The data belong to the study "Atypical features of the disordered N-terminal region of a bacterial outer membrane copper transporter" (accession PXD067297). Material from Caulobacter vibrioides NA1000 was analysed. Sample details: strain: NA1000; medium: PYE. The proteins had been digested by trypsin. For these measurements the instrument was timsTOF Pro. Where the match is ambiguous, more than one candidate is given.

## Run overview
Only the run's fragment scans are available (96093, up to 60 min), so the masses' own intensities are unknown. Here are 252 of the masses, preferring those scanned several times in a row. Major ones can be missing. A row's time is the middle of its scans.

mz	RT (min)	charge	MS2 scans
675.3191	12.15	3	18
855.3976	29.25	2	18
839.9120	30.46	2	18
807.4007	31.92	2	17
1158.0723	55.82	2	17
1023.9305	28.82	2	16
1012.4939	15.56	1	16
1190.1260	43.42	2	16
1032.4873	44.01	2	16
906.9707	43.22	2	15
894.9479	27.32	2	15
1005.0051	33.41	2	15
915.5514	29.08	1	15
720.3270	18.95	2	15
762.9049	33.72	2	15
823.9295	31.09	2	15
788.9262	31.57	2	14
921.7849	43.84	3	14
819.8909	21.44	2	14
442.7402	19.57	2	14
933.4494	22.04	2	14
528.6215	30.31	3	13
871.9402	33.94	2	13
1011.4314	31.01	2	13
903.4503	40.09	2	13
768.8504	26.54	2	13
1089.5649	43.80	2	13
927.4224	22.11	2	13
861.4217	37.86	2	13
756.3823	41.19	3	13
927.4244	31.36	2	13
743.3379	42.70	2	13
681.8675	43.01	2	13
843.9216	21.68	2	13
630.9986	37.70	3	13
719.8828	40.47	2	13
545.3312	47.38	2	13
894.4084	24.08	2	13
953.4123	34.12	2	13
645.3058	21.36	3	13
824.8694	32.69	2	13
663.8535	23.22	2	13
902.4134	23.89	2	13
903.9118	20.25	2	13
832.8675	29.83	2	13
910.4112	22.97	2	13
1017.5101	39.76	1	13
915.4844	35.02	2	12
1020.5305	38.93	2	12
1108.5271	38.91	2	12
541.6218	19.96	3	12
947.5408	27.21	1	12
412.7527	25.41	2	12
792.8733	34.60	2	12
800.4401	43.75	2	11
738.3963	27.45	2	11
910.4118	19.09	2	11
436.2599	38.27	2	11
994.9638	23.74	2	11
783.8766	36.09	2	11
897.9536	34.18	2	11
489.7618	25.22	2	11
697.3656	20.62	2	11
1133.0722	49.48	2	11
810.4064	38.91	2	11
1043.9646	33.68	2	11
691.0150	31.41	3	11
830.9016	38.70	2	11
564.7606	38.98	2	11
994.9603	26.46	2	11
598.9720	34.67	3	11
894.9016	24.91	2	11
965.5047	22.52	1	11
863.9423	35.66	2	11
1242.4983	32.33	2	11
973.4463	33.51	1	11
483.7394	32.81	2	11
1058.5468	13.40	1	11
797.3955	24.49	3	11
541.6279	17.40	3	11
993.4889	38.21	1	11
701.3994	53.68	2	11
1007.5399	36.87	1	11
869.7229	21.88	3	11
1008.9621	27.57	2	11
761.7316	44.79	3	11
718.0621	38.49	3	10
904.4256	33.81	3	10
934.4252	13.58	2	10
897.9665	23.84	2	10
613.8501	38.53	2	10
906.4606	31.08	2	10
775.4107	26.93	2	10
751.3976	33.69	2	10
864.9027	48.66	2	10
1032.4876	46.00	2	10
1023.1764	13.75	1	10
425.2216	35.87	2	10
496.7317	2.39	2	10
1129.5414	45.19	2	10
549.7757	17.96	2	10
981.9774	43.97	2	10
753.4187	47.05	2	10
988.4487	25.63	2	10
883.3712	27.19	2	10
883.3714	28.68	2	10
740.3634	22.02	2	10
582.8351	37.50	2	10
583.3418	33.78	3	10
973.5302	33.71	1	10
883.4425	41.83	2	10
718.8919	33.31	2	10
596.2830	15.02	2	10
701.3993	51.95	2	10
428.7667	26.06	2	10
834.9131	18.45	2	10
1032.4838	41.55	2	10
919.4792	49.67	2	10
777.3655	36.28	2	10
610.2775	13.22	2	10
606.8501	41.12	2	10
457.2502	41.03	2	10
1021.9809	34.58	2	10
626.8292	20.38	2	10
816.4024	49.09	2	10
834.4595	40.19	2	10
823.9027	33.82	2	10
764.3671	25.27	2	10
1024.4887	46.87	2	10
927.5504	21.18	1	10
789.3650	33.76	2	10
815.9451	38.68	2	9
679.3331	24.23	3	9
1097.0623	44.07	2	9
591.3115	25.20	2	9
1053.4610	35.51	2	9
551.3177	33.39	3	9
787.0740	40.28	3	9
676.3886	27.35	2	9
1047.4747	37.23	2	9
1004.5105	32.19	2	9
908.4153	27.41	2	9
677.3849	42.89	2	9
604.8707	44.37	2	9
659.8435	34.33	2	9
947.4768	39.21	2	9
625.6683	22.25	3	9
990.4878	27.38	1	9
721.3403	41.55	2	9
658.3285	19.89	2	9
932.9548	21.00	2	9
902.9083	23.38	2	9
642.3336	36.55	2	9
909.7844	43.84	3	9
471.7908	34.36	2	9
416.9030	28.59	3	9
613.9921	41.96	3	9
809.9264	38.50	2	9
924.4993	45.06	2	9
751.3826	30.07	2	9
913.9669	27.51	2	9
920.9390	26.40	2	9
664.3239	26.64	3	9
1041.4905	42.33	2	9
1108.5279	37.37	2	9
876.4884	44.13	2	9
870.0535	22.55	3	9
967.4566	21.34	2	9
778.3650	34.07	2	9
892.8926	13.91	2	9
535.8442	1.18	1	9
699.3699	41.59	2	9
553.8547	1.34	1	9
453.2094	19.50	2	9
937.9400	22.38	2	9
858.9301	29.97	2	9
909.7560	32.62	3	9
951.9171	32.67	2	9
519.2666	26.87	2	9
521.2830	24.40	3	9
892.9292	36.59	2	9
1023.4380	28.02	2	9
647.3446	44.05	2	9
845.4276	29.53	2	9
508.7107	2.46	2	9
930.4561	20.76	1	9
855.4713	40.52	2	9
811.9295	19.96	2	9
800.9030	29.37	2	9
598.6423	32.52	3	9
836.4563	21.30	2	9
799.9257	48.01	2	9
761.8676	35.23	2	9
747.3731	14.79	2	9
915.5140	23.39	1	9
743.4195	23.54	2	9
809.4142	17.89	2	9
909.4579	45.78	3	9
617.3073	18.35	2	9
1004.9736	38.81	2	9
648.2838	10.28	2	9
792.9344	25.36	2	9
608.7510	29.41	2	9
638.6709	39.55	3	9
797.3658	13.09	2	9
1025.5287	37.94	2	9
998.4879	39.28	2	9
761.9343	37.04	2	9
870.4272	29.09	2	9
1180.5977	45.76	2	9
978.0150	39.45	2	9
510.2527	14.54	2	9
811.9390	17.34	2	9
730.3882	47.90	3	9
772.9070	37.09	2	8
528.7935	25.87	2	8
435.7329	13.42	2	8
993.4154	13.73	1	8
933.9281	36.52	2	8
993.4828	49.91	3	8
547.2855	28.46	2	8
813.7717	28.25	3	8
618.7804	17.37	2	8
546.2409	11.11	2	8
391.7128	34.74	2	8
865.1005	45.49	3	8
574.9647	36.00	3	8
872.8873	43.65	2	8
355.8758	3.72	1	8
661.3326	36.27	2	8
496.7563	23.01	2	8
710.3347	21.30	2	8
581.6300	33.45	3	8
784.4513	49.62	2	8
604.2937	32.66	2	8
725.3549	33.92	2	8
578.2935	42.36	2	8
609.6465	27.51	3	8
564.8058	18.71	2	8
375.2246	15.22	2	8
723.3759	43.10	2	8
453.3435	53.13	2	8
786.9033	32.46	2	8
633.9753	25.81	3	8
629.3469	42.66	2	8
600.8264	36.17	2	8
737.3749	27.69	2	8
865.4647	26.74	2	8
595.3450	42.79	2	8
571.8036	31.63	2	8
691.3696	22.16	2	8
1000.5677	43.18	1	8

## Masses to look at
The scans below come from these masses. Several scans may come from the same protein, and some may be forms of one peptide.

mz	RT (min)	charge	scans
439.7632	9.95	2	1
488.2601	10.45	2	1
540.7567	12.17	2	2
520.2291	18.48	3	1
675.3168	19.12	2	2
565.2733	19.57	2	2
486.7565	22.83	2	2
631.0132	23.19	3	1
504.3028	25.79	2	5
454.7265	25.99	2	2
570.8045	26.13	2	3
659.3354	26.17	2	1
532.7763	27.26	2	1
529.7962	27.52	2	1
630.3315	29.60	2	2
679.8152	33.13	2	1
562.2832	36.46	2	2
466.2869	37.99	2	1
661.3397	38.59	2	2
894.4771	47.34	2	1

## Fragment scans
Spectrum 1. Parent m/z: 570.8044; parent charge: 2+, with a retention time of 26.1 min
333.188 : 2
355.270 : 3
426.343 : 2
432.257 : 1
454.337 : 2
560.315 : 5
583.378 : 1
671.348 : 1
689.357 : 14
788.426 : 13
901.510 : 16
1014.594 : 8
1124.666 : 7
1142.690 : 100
Fragment annotation: y6 = 671.348
Suggested sequence: VELQIDNGPR
P(correct): 60%

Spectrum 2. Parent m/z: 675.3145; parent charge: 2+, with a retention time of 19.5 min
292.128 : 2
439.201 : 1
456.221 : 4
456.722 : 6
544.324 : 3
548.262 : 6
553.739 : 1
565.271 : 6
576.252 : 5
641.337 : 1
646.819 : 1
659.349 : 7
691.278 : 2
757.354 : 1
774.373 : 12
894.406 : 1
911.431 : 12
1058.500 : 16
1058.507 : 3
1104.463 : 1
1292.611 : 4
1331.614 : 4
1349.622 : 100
Fragment annotation: y5 = 544.324 | y6 +D = 659.349 | y7 +D = 774.373 | y8 +H = 911.431 | y8^2+ = 456.221 | y9 +F = 1058.500 | y10^2+ +A = 565.271 | y11 +Y = 1292.611 | b3 +GYA = 292.128 | b4 +F = 439.201 | b5 +H = 576.252 | b6 +D = 691.278 | b10 = 1104.463 | y6-18 = 641.337 | y7-17 = 757.354 | y8-17 = 894.406 | a5 = 548.262 | prec = 1349.622
Suggested sequence: GYAFHDDAQVAR
P(correct): 99%

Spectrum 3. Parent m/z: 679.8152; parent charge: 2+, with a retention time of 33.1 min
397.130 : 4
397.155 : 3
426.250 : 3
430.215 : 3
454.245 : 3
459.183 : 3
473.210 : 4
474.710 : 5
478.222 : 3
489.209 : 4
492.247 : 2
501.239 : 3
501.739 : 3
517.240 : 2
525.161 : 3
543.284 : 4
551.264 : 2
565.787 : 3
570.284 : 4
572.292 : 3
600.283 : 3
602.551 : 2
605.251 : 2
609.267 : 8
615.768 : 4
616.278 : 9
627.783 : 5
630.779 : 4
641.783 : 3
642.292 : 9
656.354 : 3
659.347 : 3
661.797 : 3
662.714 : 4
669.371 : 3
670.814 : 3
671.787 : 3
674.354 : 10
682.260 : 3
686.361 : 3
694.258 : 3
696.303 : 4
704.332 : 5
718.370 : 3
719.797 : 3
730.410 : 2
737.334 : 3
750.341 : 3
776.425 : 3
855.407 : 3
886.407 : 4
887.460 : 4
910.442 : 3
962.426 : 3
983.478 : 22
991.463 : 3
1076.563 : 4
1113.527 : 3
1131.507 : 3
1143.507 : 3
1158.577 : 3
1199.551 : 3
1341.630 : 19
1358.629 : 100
Fragment annotation: nothing assigned
Suggested sequence: none found

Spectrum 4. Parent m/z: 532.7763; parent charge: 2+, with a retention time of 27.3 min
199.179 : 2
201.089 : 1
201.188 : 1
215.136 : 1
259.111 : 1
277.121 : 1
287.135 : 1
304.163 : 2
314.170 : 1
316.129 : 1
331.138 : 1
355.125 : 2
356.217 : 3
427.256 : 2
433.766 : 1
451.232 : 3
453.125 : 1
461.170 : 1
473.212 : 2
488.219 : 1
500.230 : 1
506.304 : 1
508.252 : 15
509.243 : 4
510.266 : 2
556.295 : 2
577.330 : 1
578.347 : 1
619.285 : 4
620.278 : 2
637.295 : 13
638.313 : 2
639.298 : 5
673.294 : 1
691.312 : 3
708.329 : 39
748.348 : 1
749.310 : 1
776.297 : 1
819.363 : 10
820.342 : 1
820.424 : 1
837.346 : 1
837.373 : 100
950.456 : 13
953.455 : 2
Fragment annotation: y2 +ER = 304.163 | y3 +F = 451.232 | y4 +G = 508.252 | y5 +E = 637.295 | y6 +A = 708.329 | y7 +E = 837.373 | y8 +I = 950.456 | b3 +LIE = 356.217 | b4 +A = 427.256 | b5 +E = 556.295 | y2-17 = 287.135 | y5-18 = 619.285 | y5-17 = 620.278 | y6-17 = 691.312 | y7-18 = 819.363 | y7-17 = 820.342 | a2 = 199.179 | internal IEA = 314.170
Suggested sequence: LIEAEGFER with an M+1 precursor
P(correct): 90%
Alternatives: RLSAADFER 5%
The fragments do not clearly separate these candidates.

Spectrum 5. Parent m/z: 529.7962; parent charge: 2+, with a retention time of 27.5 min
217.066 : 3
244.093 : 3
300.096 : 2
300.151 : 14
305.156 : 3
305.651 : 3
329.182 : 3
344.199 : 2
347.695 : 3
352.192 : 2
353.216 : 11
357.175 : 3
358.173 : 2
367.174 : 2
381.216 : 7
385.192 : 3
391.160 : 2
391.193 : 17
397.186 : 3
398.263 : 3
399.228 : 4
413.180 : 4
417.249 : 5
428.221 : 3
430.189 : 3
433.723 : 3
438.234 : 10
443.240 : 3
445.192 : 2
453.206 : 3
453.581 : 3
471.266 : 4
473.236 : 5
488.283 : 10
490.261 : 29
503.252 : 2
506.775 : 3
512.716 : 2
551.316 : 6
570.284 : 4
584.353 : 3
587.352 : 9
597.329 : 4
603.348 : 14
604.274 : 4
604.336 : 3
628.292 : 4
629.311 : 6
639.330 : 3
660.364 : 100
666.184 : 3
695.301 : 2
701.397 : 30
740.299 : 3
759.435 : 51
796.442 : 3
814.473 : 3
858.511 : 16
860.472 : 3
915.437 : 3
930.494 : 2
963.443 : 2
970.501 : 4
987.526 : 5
Fragment annotation: y3 +SER = 391.193 | y4 +V = 490.261 | y5 +I = 603.348 | y6 +G = 660.364 | y7 +V = 759.435 | y8 +V = 858.511 | b3 +EAV = 300.151 | b4 +V = 399.228 | y4-17 = 473.236 | b4-18 = 381.216 | b5-18 = 438.234 | b6-18 = 551.316
Suggested sequence: EAVVGIVSER
P(correct): 99%
Looks chimeric with: AGDLNVALER [z=2] - b3 = 244.093 | b4 = 357.175 | y4 = 488.283 | b6 = 570.284 | y5 = 587.352 | y6 = 701.397 | y7 = 814.473

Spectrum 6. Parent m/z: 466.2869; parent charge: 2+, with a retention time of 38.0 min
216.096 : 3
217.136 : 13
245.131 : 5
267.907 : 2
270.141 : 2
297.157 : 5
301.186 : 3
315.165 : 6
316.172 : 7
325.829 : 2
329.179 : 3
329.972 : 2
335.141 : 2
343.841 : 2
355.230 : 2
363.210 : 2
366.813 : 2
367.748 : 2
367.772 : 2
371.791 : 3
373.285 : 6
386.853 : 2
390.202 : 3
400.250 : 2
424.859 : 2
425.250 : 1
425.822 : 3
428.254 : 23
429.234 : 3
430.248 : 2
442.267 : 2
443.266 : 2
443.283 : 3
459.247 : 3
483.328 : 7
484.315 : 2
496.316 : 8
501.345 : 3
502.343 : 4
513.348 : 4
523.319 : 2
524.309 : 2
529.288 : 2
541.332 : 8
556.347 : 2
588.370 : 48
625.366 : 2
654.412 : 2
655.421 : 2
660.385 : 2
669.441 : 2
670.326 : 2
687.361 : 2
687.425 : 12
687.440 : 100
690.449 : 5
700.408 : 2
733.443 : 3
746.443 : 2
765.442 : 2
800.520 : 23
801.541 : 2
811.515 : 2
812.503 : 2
Fragment annotation: y3 +ILK = 373.285 | y4 +Q = 501.345 | y5 +S = 588.370 | y6 +V = 687.440 | y7 +L = 800.520 | b2 +ML = 245.131 | y4-18 = 483.328 | y4-17 = 484.315 | y6-18 = 669.441 | a2 = 217.136 | internal SQ = 216.096 | internal VSQ-18 = 297.157 | internal VSQ = 315.165 | internal SQIL = 442.267
Suggested sequence: MLVSQILK
P(correct): 99%

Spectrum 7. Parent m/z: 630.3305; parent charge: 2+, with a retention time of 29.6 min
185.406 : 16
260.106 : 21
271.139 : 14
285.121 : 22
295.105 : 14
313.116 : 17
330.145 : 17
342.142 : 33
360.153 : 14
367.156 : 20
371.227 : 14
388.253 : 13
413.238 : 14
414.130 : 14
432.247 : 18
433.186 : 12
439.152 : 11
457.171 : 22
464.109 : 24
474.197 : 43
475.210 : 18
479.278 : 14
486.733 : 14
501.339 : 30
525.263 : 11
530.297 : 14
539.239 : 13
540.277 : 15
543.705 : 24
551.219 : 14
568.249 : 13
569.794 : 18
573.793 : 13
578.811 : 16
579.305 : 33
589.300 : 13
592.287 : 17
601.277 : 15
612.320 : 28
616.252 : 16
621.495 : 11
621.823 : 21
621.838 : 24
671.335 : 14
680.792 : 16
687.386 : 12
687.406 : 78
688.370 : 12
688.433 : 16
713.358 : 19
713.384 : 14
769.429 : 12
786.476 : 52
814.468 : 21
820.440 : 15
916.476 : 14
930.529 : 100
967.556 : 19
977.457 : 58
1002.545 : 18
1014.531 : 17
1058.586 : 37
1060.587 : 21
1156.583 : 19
Fragment annotation: y3 +LQK = 388.253 | y4 +L = 501.339 | y6 +GE = 687.406 | y7 +V = 786.476 | y9 +GS = 930.529 | y11 +GA = 1058.586 | b4 = 330.145 | b6 +GS = 474.197 | y3-17 = 371.227 | b4-17 = 313.116 | b6-17 = 457.171 | prec-17^2+ = 621.823 | internal GELL = 413.238
Suggested sequence: NSGAGSVGELLQK
P(correct): 99%

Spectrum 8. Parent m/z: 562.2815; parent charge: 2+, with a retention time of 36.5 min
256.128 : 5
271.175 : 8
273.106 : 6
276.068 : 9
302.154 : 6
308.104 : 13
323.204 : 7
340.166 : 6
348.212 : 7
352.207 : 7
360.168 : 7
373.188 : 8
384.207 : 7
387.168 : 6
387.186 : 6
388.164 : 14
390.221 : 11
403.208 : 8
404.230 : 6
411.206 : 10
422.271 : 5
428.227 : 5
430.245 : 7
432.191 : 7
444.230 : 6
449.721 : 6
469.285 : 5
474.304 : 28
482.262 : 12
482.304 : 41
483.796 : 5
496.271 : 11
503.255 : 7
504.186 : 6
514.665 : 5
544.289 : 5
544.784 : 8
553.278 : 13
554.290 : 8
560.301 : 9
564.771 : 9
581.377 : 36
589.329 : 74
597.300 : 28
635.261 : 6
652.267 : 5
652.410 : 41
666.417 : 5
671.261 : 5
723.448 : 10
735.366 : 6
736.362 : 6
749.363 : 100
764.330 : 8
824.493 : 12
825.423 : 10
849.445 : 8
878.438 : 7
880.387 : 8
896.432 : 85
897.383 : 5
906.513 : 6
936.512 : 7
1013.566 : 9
Fragment annotation: y4 = 474.304 | y5 +D = 589.329 | y6 +C[+57.0215] = 749.363 | y7 +F = 896.432 | prec-18^2+ = 553.278
Suggested sequence: AGVFC[+57.0215]DLVSR
P(correct): 90%

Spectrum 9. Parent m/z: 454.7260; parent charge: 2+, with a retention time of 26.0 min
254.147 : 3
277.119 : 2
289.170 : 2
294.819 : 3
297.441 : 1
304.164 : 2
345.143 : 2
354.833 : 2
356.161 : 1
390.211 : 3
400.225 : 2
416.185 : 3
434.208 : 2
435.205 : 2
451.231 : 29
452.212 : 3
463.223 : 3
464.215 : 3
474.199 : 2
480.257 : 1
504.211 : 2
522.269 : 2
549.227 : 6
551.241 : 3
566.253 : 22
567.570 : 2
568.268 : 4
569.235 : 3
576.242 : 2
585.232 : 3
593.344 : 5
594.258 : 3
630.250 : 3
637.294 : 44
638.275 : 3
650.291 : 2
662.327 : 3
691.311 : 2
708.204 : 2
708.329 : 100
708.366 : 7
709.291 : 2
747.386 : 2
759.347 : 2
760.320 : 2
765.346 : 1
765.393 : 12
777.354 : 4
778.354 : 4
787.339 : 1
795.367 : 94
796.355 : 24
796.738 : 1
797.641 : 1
Fragment annotation: y2 +ER = 304.164 | y3 +F = 451.231 | y4 +D = 566.253 | y5 +A = 637.294 | y6 +A = 708.329 | y7 +S = 795.367 | y3-17 = 434.208 | y4-17 = 549.227 | y6-17 = 691.311 | y7-18 = 777.354 | b3-18 = 254.147 | internal FE = 277.119 | internal SAAD = 345.143
Suggested sequence: LSAADFER
P(correct): 99%

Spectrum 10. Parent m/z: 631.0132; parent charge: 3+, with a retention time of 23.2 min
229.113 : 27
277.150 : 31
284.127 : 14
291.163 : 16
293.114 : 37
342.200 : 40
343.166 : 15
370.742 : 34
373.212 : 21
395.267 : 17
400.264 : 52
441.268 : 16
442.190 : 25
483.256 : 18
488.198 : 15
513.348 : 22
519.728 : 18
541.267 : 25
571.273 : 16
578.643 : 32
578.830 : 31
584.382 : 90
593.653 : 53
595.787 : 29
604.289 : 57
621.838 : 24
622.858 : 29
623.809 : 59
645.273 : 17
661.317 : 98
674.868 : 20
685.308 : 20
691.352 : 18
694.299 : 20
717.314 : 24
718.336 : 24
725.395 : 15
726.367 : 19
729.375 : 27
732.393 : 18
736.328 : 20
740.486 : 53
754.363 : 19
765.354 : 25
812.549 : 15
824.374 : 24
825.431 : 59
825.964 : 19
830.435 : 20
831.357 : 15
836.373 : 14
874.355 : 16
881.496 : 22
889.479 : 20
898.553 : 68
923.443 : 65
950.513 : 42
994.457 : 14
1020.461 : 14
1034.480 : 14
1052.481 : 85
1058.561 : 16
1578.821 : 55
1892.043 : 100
Fragment annotation: y3 +KPR = 400.264 | y4 +I = 513.348 | y5 +A = 584.382 | y7 +GV = 740.486 | y7^2+ = 370.742 | y9 +SA = 898.553 | y13^2+ = 674.868 | y14^2+ +T = 725.395 | y15 +E = 1578.821 | y16^2+ +A = 825.431 | y17^2+ +K = 889.479 | b7 = 729.375 | b8 +T = 830.435 | y9-17^2+ = 441.268 | b12-18^2+ = 595.787
Suggested sequence: LKAETADTYSAGVAIKPR
P(correct): 99%

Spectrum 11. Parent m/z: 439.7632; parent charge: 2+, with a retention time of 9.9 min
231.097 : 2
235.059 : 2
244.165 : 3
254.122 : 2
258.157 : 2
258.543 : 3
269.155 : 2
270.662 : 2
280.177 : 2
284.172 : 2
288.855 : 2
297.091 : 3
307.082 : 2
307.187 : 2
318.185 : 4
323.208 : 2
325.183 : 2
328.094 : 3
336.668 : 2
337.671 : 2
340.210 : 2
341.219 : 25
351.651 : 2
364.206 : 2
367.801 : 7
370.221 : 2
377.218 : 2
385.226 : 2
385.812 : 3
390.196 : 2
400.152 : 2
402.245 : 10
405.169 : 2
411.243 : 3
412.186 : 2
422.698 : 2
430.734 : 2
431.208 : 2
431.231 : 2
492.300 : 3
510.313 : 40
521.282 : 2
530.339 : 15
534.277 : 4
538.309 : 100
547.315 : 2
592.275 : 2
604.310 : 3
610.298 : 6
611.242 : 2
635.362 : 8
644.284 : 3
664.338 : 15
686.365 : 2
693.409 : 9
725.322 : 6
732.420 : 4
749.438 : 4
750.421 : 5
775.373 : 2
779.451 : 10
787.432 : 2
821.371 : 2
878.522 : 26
Fragment annotation: y2 +PK = 244.165 | y3 +P = 341.219 | y7 = 779.451 | b3 +VNR = 370.221 | b5 +PA = 538.309 | b6 +P = 635.362 | b6^2+ = 318.185 | b7 +P = 732.420 | y3-18 = 323.208 | b5-17 = 521.282 | a5 = 510.313 | prec = 878.522
Suggested sequence: VNRPAPPK
P(correct): 99%

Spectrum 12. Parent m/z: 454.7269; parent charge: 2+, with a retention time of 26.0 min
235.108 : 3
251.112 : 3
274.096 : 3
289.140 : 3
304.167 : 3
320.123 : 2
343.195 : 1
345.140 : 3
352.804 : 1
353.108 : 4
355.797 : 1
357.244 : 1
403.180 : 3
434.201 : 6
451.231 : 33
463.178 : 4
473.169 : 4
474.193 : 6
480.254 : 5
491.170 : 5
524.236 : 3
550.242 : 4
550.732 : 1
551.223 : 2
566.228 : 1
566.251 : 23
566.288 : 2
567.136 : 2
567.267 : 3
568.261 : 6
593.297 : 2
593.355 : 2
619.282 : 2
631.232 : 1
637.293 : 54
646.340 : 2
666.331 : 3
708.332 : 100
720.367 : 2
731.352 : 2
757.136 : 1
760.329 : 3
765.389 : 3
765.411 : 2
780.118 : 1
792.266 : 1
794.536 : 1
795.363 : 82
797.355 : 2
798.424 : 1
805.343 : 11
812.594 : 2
The same precursor as scan 9 and at about the same time. Recurring here: that scan's y3, y4, y5, y6 and y7.
Fragment annotation: y3 +FER = 451.231 | y4 +D = 566.251 | y5 +A = 637.293 | y6 +A = 708.332 | y7 +S = 795.363 | b4 = 343.195 | y3-17 = 434.201 | y5-18 = 619.282 | internal SAAD = 345.140
Suggested sequence: LSAADFER
P(correct): 99%

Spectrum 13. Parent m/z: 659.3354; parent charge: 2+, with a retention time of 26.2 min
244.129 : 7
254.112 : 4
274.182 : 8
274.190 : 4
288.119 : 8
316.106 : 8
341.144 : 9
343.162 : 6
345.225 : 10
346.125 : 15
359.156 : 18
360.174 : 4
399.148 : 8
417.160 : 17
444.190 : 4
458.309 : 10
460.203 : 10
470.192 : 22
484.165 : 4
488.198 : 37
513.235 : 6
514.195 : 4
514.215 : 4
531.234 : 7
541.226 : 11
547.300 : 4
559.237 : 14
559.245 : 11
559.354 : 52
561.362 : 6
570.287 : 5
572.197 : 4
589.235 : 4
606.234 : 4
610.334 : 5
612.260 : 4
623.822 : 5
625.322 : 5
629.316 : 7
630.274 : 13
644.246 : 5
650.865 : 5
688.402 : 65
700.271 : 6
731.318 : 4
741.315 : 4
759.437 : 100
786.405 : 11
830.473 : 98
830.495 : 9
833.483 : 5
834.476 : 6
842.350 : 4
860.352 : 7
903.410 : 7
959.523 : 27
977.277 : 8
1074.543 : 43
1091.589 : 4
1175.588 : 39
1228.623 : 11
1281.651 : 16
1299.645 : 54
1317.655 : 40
Fragment annotation: y2 +VR = 274.190 | y3 +A = 345.225 | y4 +L = 458.309 | y5 +T = 559.354 | y6 +E = 688.402 | y7 +A = 759.437 | y8 +A = 830.473 | y9 +E = 959.523 | y10 +D = 1074.543 | y11 +T = 1175.588 | y12^2+ +A = 623.822 | b3 +AAT = 244.129 | b4 +D = 359.156 | b5 +E = 488.198 | b6 +A = 559.237 | b7 +A = 630.274 | y12-18 = 1228.623 | b4-18 = 341.144 | b5-18 = 470.192 | b6-18 = 541.226 | b7-18 = 612.260 | b9-18 = 842.350 | a5 = 460.203 | internal ATD = 288.119 | internal TDE = 346.125 | internal ATDE = 417.160
Suggested sequence: AATDEAAETLAVR
P(correct): 99%

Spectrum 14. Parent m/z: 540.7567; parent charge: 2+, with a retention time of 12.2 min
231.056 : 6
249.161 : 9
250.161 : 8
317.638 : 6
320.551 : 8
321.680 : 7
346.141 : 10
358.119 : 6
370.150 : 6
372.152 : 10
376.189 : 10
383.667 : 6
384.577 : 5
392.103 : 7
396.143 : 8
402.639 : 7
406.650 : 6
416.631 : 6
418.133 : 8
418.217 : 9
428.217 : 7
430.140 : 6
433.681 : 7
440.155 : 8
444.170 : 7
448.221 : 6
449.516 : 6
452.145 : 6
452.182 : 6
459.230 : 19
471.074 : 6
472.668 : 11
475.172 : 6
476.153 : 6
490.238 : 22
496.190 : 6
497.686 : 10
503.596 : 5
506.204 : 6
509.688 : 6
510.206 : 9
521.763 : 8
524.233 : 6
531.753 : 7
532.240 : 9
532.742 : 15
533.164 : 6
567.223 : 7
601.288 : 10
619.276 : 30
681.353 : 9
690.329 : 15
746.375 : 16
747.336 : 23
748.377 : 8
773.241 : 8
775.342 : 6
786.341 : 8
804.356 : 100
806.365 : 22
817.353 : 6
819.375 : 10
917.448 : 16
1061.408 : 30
Fragment annotation: y5 = 490.238 | y6 +E = 619.276 | y7 +A = 690.329 | y8 +G = 747.336 | y9 +G = 804.356 | y10 +L = 917.448 | y10^2+ = 459.230 | y9-18 = 786.341 | a2 = 249.161 | prec-18^2+ = 531.753 | prec-17^2+ = 532.240
Suggested sequence: YLGGAEGSGNR
P(correct): 99%

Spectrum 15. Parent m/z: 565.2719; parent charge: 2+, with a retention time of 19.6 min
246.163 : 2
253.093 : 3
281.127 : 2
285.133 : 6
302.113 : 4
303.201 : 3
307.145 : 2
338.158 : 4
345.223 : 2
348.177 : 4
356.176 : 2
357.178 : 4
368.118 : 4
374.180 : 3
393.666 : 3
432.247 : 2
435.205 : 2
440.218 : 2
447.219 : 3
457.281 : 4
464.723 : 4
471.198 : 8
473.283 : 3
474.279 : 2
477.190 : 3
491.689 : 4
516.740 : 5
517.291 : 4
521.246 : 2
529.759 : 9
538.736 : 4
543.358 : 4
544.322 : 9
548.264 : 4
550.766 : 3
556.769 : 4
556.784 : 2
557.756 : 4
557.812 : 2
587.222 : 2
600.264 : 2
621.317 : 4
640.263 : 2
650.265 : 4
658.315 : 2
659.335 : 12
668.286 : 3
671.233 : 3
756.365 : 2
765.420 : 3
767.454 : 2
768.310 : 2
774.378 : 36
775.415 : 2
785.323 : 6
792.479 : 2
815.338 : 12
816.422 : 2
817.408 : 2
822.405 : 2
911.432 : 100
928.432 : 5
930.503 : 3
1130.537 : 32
Against scan 2, the neutral mass is about 220.09 Da lighter. Recurring here: scan 2's y5, y6, y7 and y8. Shifted by that mass: that scan's b5 to 356.176 (b3 here), b6 to 471.198 (b4 here).
Fragment annotation: y3 +VAR = 345.223 | y4 +Q = 473.283 | y5 +A = 544.322 | y6 +D = 659.335 | y7 +D = 774.378 | y8 +H = 911.432 | y9^2+ +F = 529.759 | b3 +AFH = 356.176 | b4 +D = 471.198 | b7 +DAQ = 785.323 | y7-18 = 756.365 | y8-18^2+ = 447.219 | y9-17^2+ = 521.246 | b3-18 = 338.158 | b7-17 = 768.310 | prec-17^2+ = 556.769 | internal HD = 253.093 | internal FH = 285.133 | internal HDD = 368.118
Suggested sequence: AFHDDAQVAR
P(correct): 99%

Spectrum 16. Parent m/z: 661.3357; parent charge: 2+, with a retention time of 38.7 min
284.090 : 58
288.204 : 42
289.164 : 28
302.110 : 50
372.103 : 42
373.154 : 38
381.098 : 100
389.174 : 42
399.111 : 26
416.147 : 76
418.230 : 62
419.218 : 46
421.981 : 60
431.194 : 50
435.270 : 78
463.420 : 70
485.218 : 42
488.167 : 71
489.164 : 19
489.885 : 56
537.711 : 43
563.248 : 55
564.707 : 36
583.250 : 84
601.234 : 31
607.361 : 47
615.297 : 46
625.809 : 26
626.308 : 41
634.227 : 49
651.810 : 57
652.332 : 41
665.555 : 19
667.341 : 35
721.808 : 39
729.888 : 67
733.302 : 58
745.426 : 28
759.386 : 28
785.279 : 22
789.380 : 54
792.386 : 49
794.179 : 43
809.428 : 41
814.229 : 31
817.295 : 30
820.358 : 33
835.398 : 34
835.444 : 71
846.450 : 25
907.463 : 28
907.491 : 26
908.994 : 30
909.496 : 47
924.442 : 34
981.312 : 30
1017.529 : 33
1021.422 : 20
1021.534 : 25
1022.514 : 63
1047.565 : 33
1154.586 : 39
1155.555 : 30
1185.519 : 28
Fragment annotation: nothing assigned
Suggested sequence: unassigned

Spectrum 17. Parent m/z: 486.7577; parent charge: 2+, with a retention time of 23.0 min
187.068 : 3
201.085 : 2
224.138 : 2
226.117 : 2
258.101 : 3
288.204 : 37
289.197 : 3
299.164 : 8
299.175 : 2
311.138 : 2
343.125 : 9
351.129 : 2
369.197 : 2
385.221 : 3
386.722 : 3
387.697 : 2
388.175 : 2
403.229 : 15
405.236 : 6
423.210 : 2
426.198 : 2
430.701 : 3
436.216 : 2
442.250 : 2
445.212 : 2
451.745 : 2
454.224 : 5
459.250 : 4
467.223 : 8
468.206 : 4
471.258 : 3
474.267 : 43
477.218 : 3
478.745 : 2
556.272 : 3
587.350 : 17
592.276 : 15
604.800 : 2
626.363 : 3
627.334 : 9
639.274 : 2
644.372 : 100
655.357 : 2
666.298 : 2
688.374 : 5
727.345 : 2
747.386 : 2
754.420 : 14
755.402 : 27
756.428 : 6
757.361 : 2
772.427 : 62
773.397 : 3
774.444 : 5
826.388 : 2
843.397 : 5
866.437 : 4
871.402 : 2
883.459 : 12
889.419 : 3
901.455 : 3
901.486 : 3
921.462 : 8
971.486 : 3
Fragment annotation: y2 +LR = 288.204 | y3 +D = 403.229 | y4 +A = 474.267 | y5 +L = 587.350 | y6 +G = 644.372 | y7 +Q = 772.427 | y7^2+ = 386.722 | y8 +E = 901.486 | b2 +AE = 201.085 | y3-18 = 385.221 | y6-18 = 626.363 | y6-17 = 627.334 | y7-18 = 754.420 | y7-17 = 755.402 | y8-18 = 883.459 | b3-18 = 311.138
Suggested sequence: AEQGLADLR
P(correct): 99%

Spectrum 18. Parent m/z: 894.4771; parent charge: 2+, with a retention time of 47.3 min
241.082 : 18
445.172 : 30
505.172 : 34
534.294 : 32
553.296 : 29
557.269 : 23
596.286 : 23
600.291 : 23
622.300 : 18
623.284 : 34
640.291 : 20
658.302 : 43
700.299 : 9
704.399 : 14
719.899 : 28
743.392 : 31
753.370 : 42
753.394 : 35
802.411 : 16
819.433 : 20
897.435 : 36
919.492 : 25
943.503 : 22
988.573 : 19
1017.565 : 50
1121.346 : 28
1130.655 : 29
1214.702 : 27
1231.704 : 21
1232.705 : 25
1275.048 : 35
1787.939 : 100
Fragment annotation: y5 = 534.294 | y7 +GL = 704.399 | y8 +D = 819.433 | y10 +VV = 1017.565 | y11 +L = 1130.655 | y12 +T = 1231.704 | b6 = 557.269 | b7 +T = 658.302 | y8-17 = 802.411 | b7-18 = 640.291 | b8-18 = 753.394 | y12 isotope = 1232.705
Suggested sequence: EAGGELTLVVDGLTTQGK
P(correct): 90%

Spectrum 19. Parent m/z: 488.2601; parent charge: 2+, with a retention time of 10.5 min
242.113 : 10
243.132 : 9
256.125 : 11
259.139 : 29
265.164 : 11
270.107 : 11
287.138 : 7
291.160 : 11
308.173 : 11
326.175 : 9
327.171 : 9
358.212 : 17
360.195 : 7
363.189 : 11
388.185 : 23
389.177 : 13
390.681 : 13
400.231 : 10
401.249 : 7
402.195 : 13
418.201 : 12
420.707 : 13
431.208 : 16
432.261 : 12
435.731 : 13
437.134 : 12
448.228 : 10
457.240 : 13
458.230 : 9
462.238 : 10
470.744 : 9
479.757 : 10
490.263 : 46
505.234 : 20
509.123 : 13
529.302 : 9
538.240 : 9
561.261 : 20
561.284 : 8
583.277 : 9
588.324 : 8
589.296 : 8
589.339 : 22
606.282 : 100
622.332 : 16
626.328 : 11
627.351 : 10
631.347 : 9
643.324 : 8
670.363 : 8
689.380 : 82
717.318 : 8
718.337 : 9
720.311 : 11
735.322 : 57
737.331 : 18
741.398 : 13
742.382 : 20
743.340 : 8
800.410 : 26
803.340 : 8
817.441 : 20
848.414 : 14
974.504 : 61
Fragment annotation: nothing assigned
Suggested sequence: none found

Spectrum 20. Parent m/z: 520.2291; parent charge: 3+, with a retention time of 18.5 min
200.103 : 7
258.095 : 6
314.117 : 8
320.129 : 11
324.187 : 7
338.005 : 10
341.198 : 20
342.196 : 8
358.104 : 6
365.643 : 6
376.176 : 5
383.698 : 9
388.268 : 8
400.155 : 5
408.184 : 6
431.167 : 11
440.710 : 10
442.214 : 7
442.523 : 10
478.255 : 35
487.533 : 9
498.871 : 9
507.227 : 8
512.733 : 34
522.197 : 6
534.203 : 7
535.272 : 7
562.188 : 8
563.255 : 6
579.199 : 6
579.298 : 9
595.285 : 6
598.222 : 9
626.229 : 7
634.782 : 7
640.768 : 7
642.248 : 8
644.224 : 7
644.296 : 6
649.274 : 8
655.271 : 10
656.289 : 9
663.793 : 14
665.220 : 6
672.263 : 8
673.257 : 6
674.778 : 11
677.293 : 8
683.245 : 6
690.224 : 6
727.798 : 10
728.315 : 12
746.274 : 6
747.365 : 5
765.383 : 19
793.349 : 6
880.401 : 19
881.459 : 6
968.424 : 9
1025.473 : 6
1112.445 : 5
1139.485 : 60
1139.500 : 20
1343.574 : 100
Fragment annotation: y3 +HGK = 341.198 | y4 +H = 478.255 | y5 +T = 579.298 | y6 +W = 765.383 | y7 +D = 880.401 | y7^2+ = 440.710 | y9^2+ +GS = 512.733 | y10 +D = 1139.485 | y12 +GF = 1343.574 | y6-18 = 747.365 | y11-18^2+ = 634.782 | y13-17^2+ = 727.798
Suggested sequence: SQGFDGSDWTHHGK
P(correct): 99%

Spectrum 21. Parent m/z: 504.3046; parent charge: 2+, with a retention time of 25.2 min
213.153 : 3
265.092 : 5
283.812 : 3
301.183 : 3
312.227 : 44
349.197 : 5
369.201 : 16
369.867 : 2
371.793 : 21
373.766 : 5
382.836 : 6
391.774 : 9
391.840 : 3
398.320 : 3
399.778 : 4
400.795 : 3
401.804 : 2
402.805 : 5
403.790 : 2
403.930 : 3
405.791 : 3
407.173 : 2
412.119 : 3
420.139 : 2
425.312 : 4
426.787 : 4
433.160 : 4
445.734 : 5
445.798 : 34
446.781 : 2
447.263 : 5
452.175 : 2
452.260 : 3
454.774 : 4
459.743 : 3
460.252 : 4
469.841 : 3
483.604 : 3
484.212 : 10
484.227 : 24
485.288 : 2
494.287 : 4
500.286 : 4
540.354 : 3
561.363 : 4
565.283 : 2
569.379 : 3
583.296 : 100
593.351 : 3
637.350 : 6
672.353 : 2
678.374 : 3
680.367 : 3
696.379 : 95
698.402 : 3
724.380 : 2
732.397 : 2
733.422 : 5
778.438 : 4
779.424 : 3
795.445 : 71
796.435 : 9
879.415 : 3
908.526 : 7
Fragment annotation: y3 +GHR = 369.201 | y4 +D = 484.227 | y5 +V = 583.296 | y6 +L = 696.379 | y7 +V = 795.445 | y8 +L = 908.526 | y8^2+ = 454.774 | b3 +VLV = 312.227 | b4 +L = 425.312 | y5-18 = 565.283 | y6-18 = 678.374
Suggested sequence: VLVLVDGHR
P(correct): 99%

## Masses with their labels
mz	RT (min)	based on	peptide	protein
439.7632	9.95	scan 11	VNRPAPPK	pflI
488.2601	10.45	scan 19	unlabelled	-
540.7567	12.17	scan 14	YLGGAEGSGNR	TonB-dependent outer membrane receptor (A0A0H3C771)
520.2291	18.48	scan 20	SQGFDGSDWTHHGK	rusA
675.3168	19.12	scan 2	GYAFHDDAQVAR	rusA
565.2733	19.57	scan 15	AFHDDAQVAR	rusA
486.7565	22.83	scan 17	AEQGLADLR	pflI
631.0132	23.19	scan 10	LKAETADTYSAGVAIKPR	TonB-dependent outer membrane receptor (A0A0H3C771)
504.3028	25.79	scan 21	VLVLVDGHR	TonB-dependent outer membrane receptor (A0A0H3C771)
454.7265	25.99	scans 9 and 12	LSAADFER	pflI
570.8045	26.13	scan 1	VELQIDNGPR (uncertain)	histidine kinase (A0A0H3C621), if the peptide is right
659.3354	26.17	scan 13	AATDEAAETLAVR	pflI
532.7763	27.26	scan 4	LIEAEGFER with an M+1 precursor	sucA
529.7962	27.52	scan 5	EAVVGIVSER	CBS domain containing protein (A0A0H3CBA0)
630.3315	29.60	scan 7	NSGAGSVGELLQK	TonB-dependent outer membrane receptor (A0A0H3C771)
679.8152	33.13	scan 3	unlabelled	-
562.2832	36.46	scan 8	AGVFC[+57.0215]DLVSR	TonB-dependent outer membrane receptor (A0A0H3C771)
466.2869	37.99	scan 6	MLVSQILK	CBS domain containing protein (A0A0H3CBA0)
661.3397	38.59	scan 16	unlabelled	-
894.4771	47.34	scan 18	EAGGELTLVVDGLTTQGK	rusA

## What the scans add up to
- Scans 2, 15, 18 and 20: 4 peptides of Endodeoxyribonuclease RusA (rusA, A0A0H3C8F8). These scans cover residues 15-28, 33-50 and 104-115 of its 146 residues.
- Scans 5 and 6: 2 peptides of CBS domain containing protein (CCNA_02709, A0A0H3CBA0). These scans cover residues 1-8 and 45-54 of its 143 residues.
- Scans 7, 8, 10, 14 and 21: 5 peptides of TonB-dependent outer membrane receptor (CCNA_01695, A0A0H3C771). These scans cover residues 81-93, 120-139, 724-741 and 777-786 of its 970 residues.
- Scans 9, 11, 12, 13 and 17: 4 peptides of Polar flagellum positioning protein pflI (pflI, A0A0H3CB90). These scans cover residues 54-75, 90-97 and 127-134 of its 194 residues.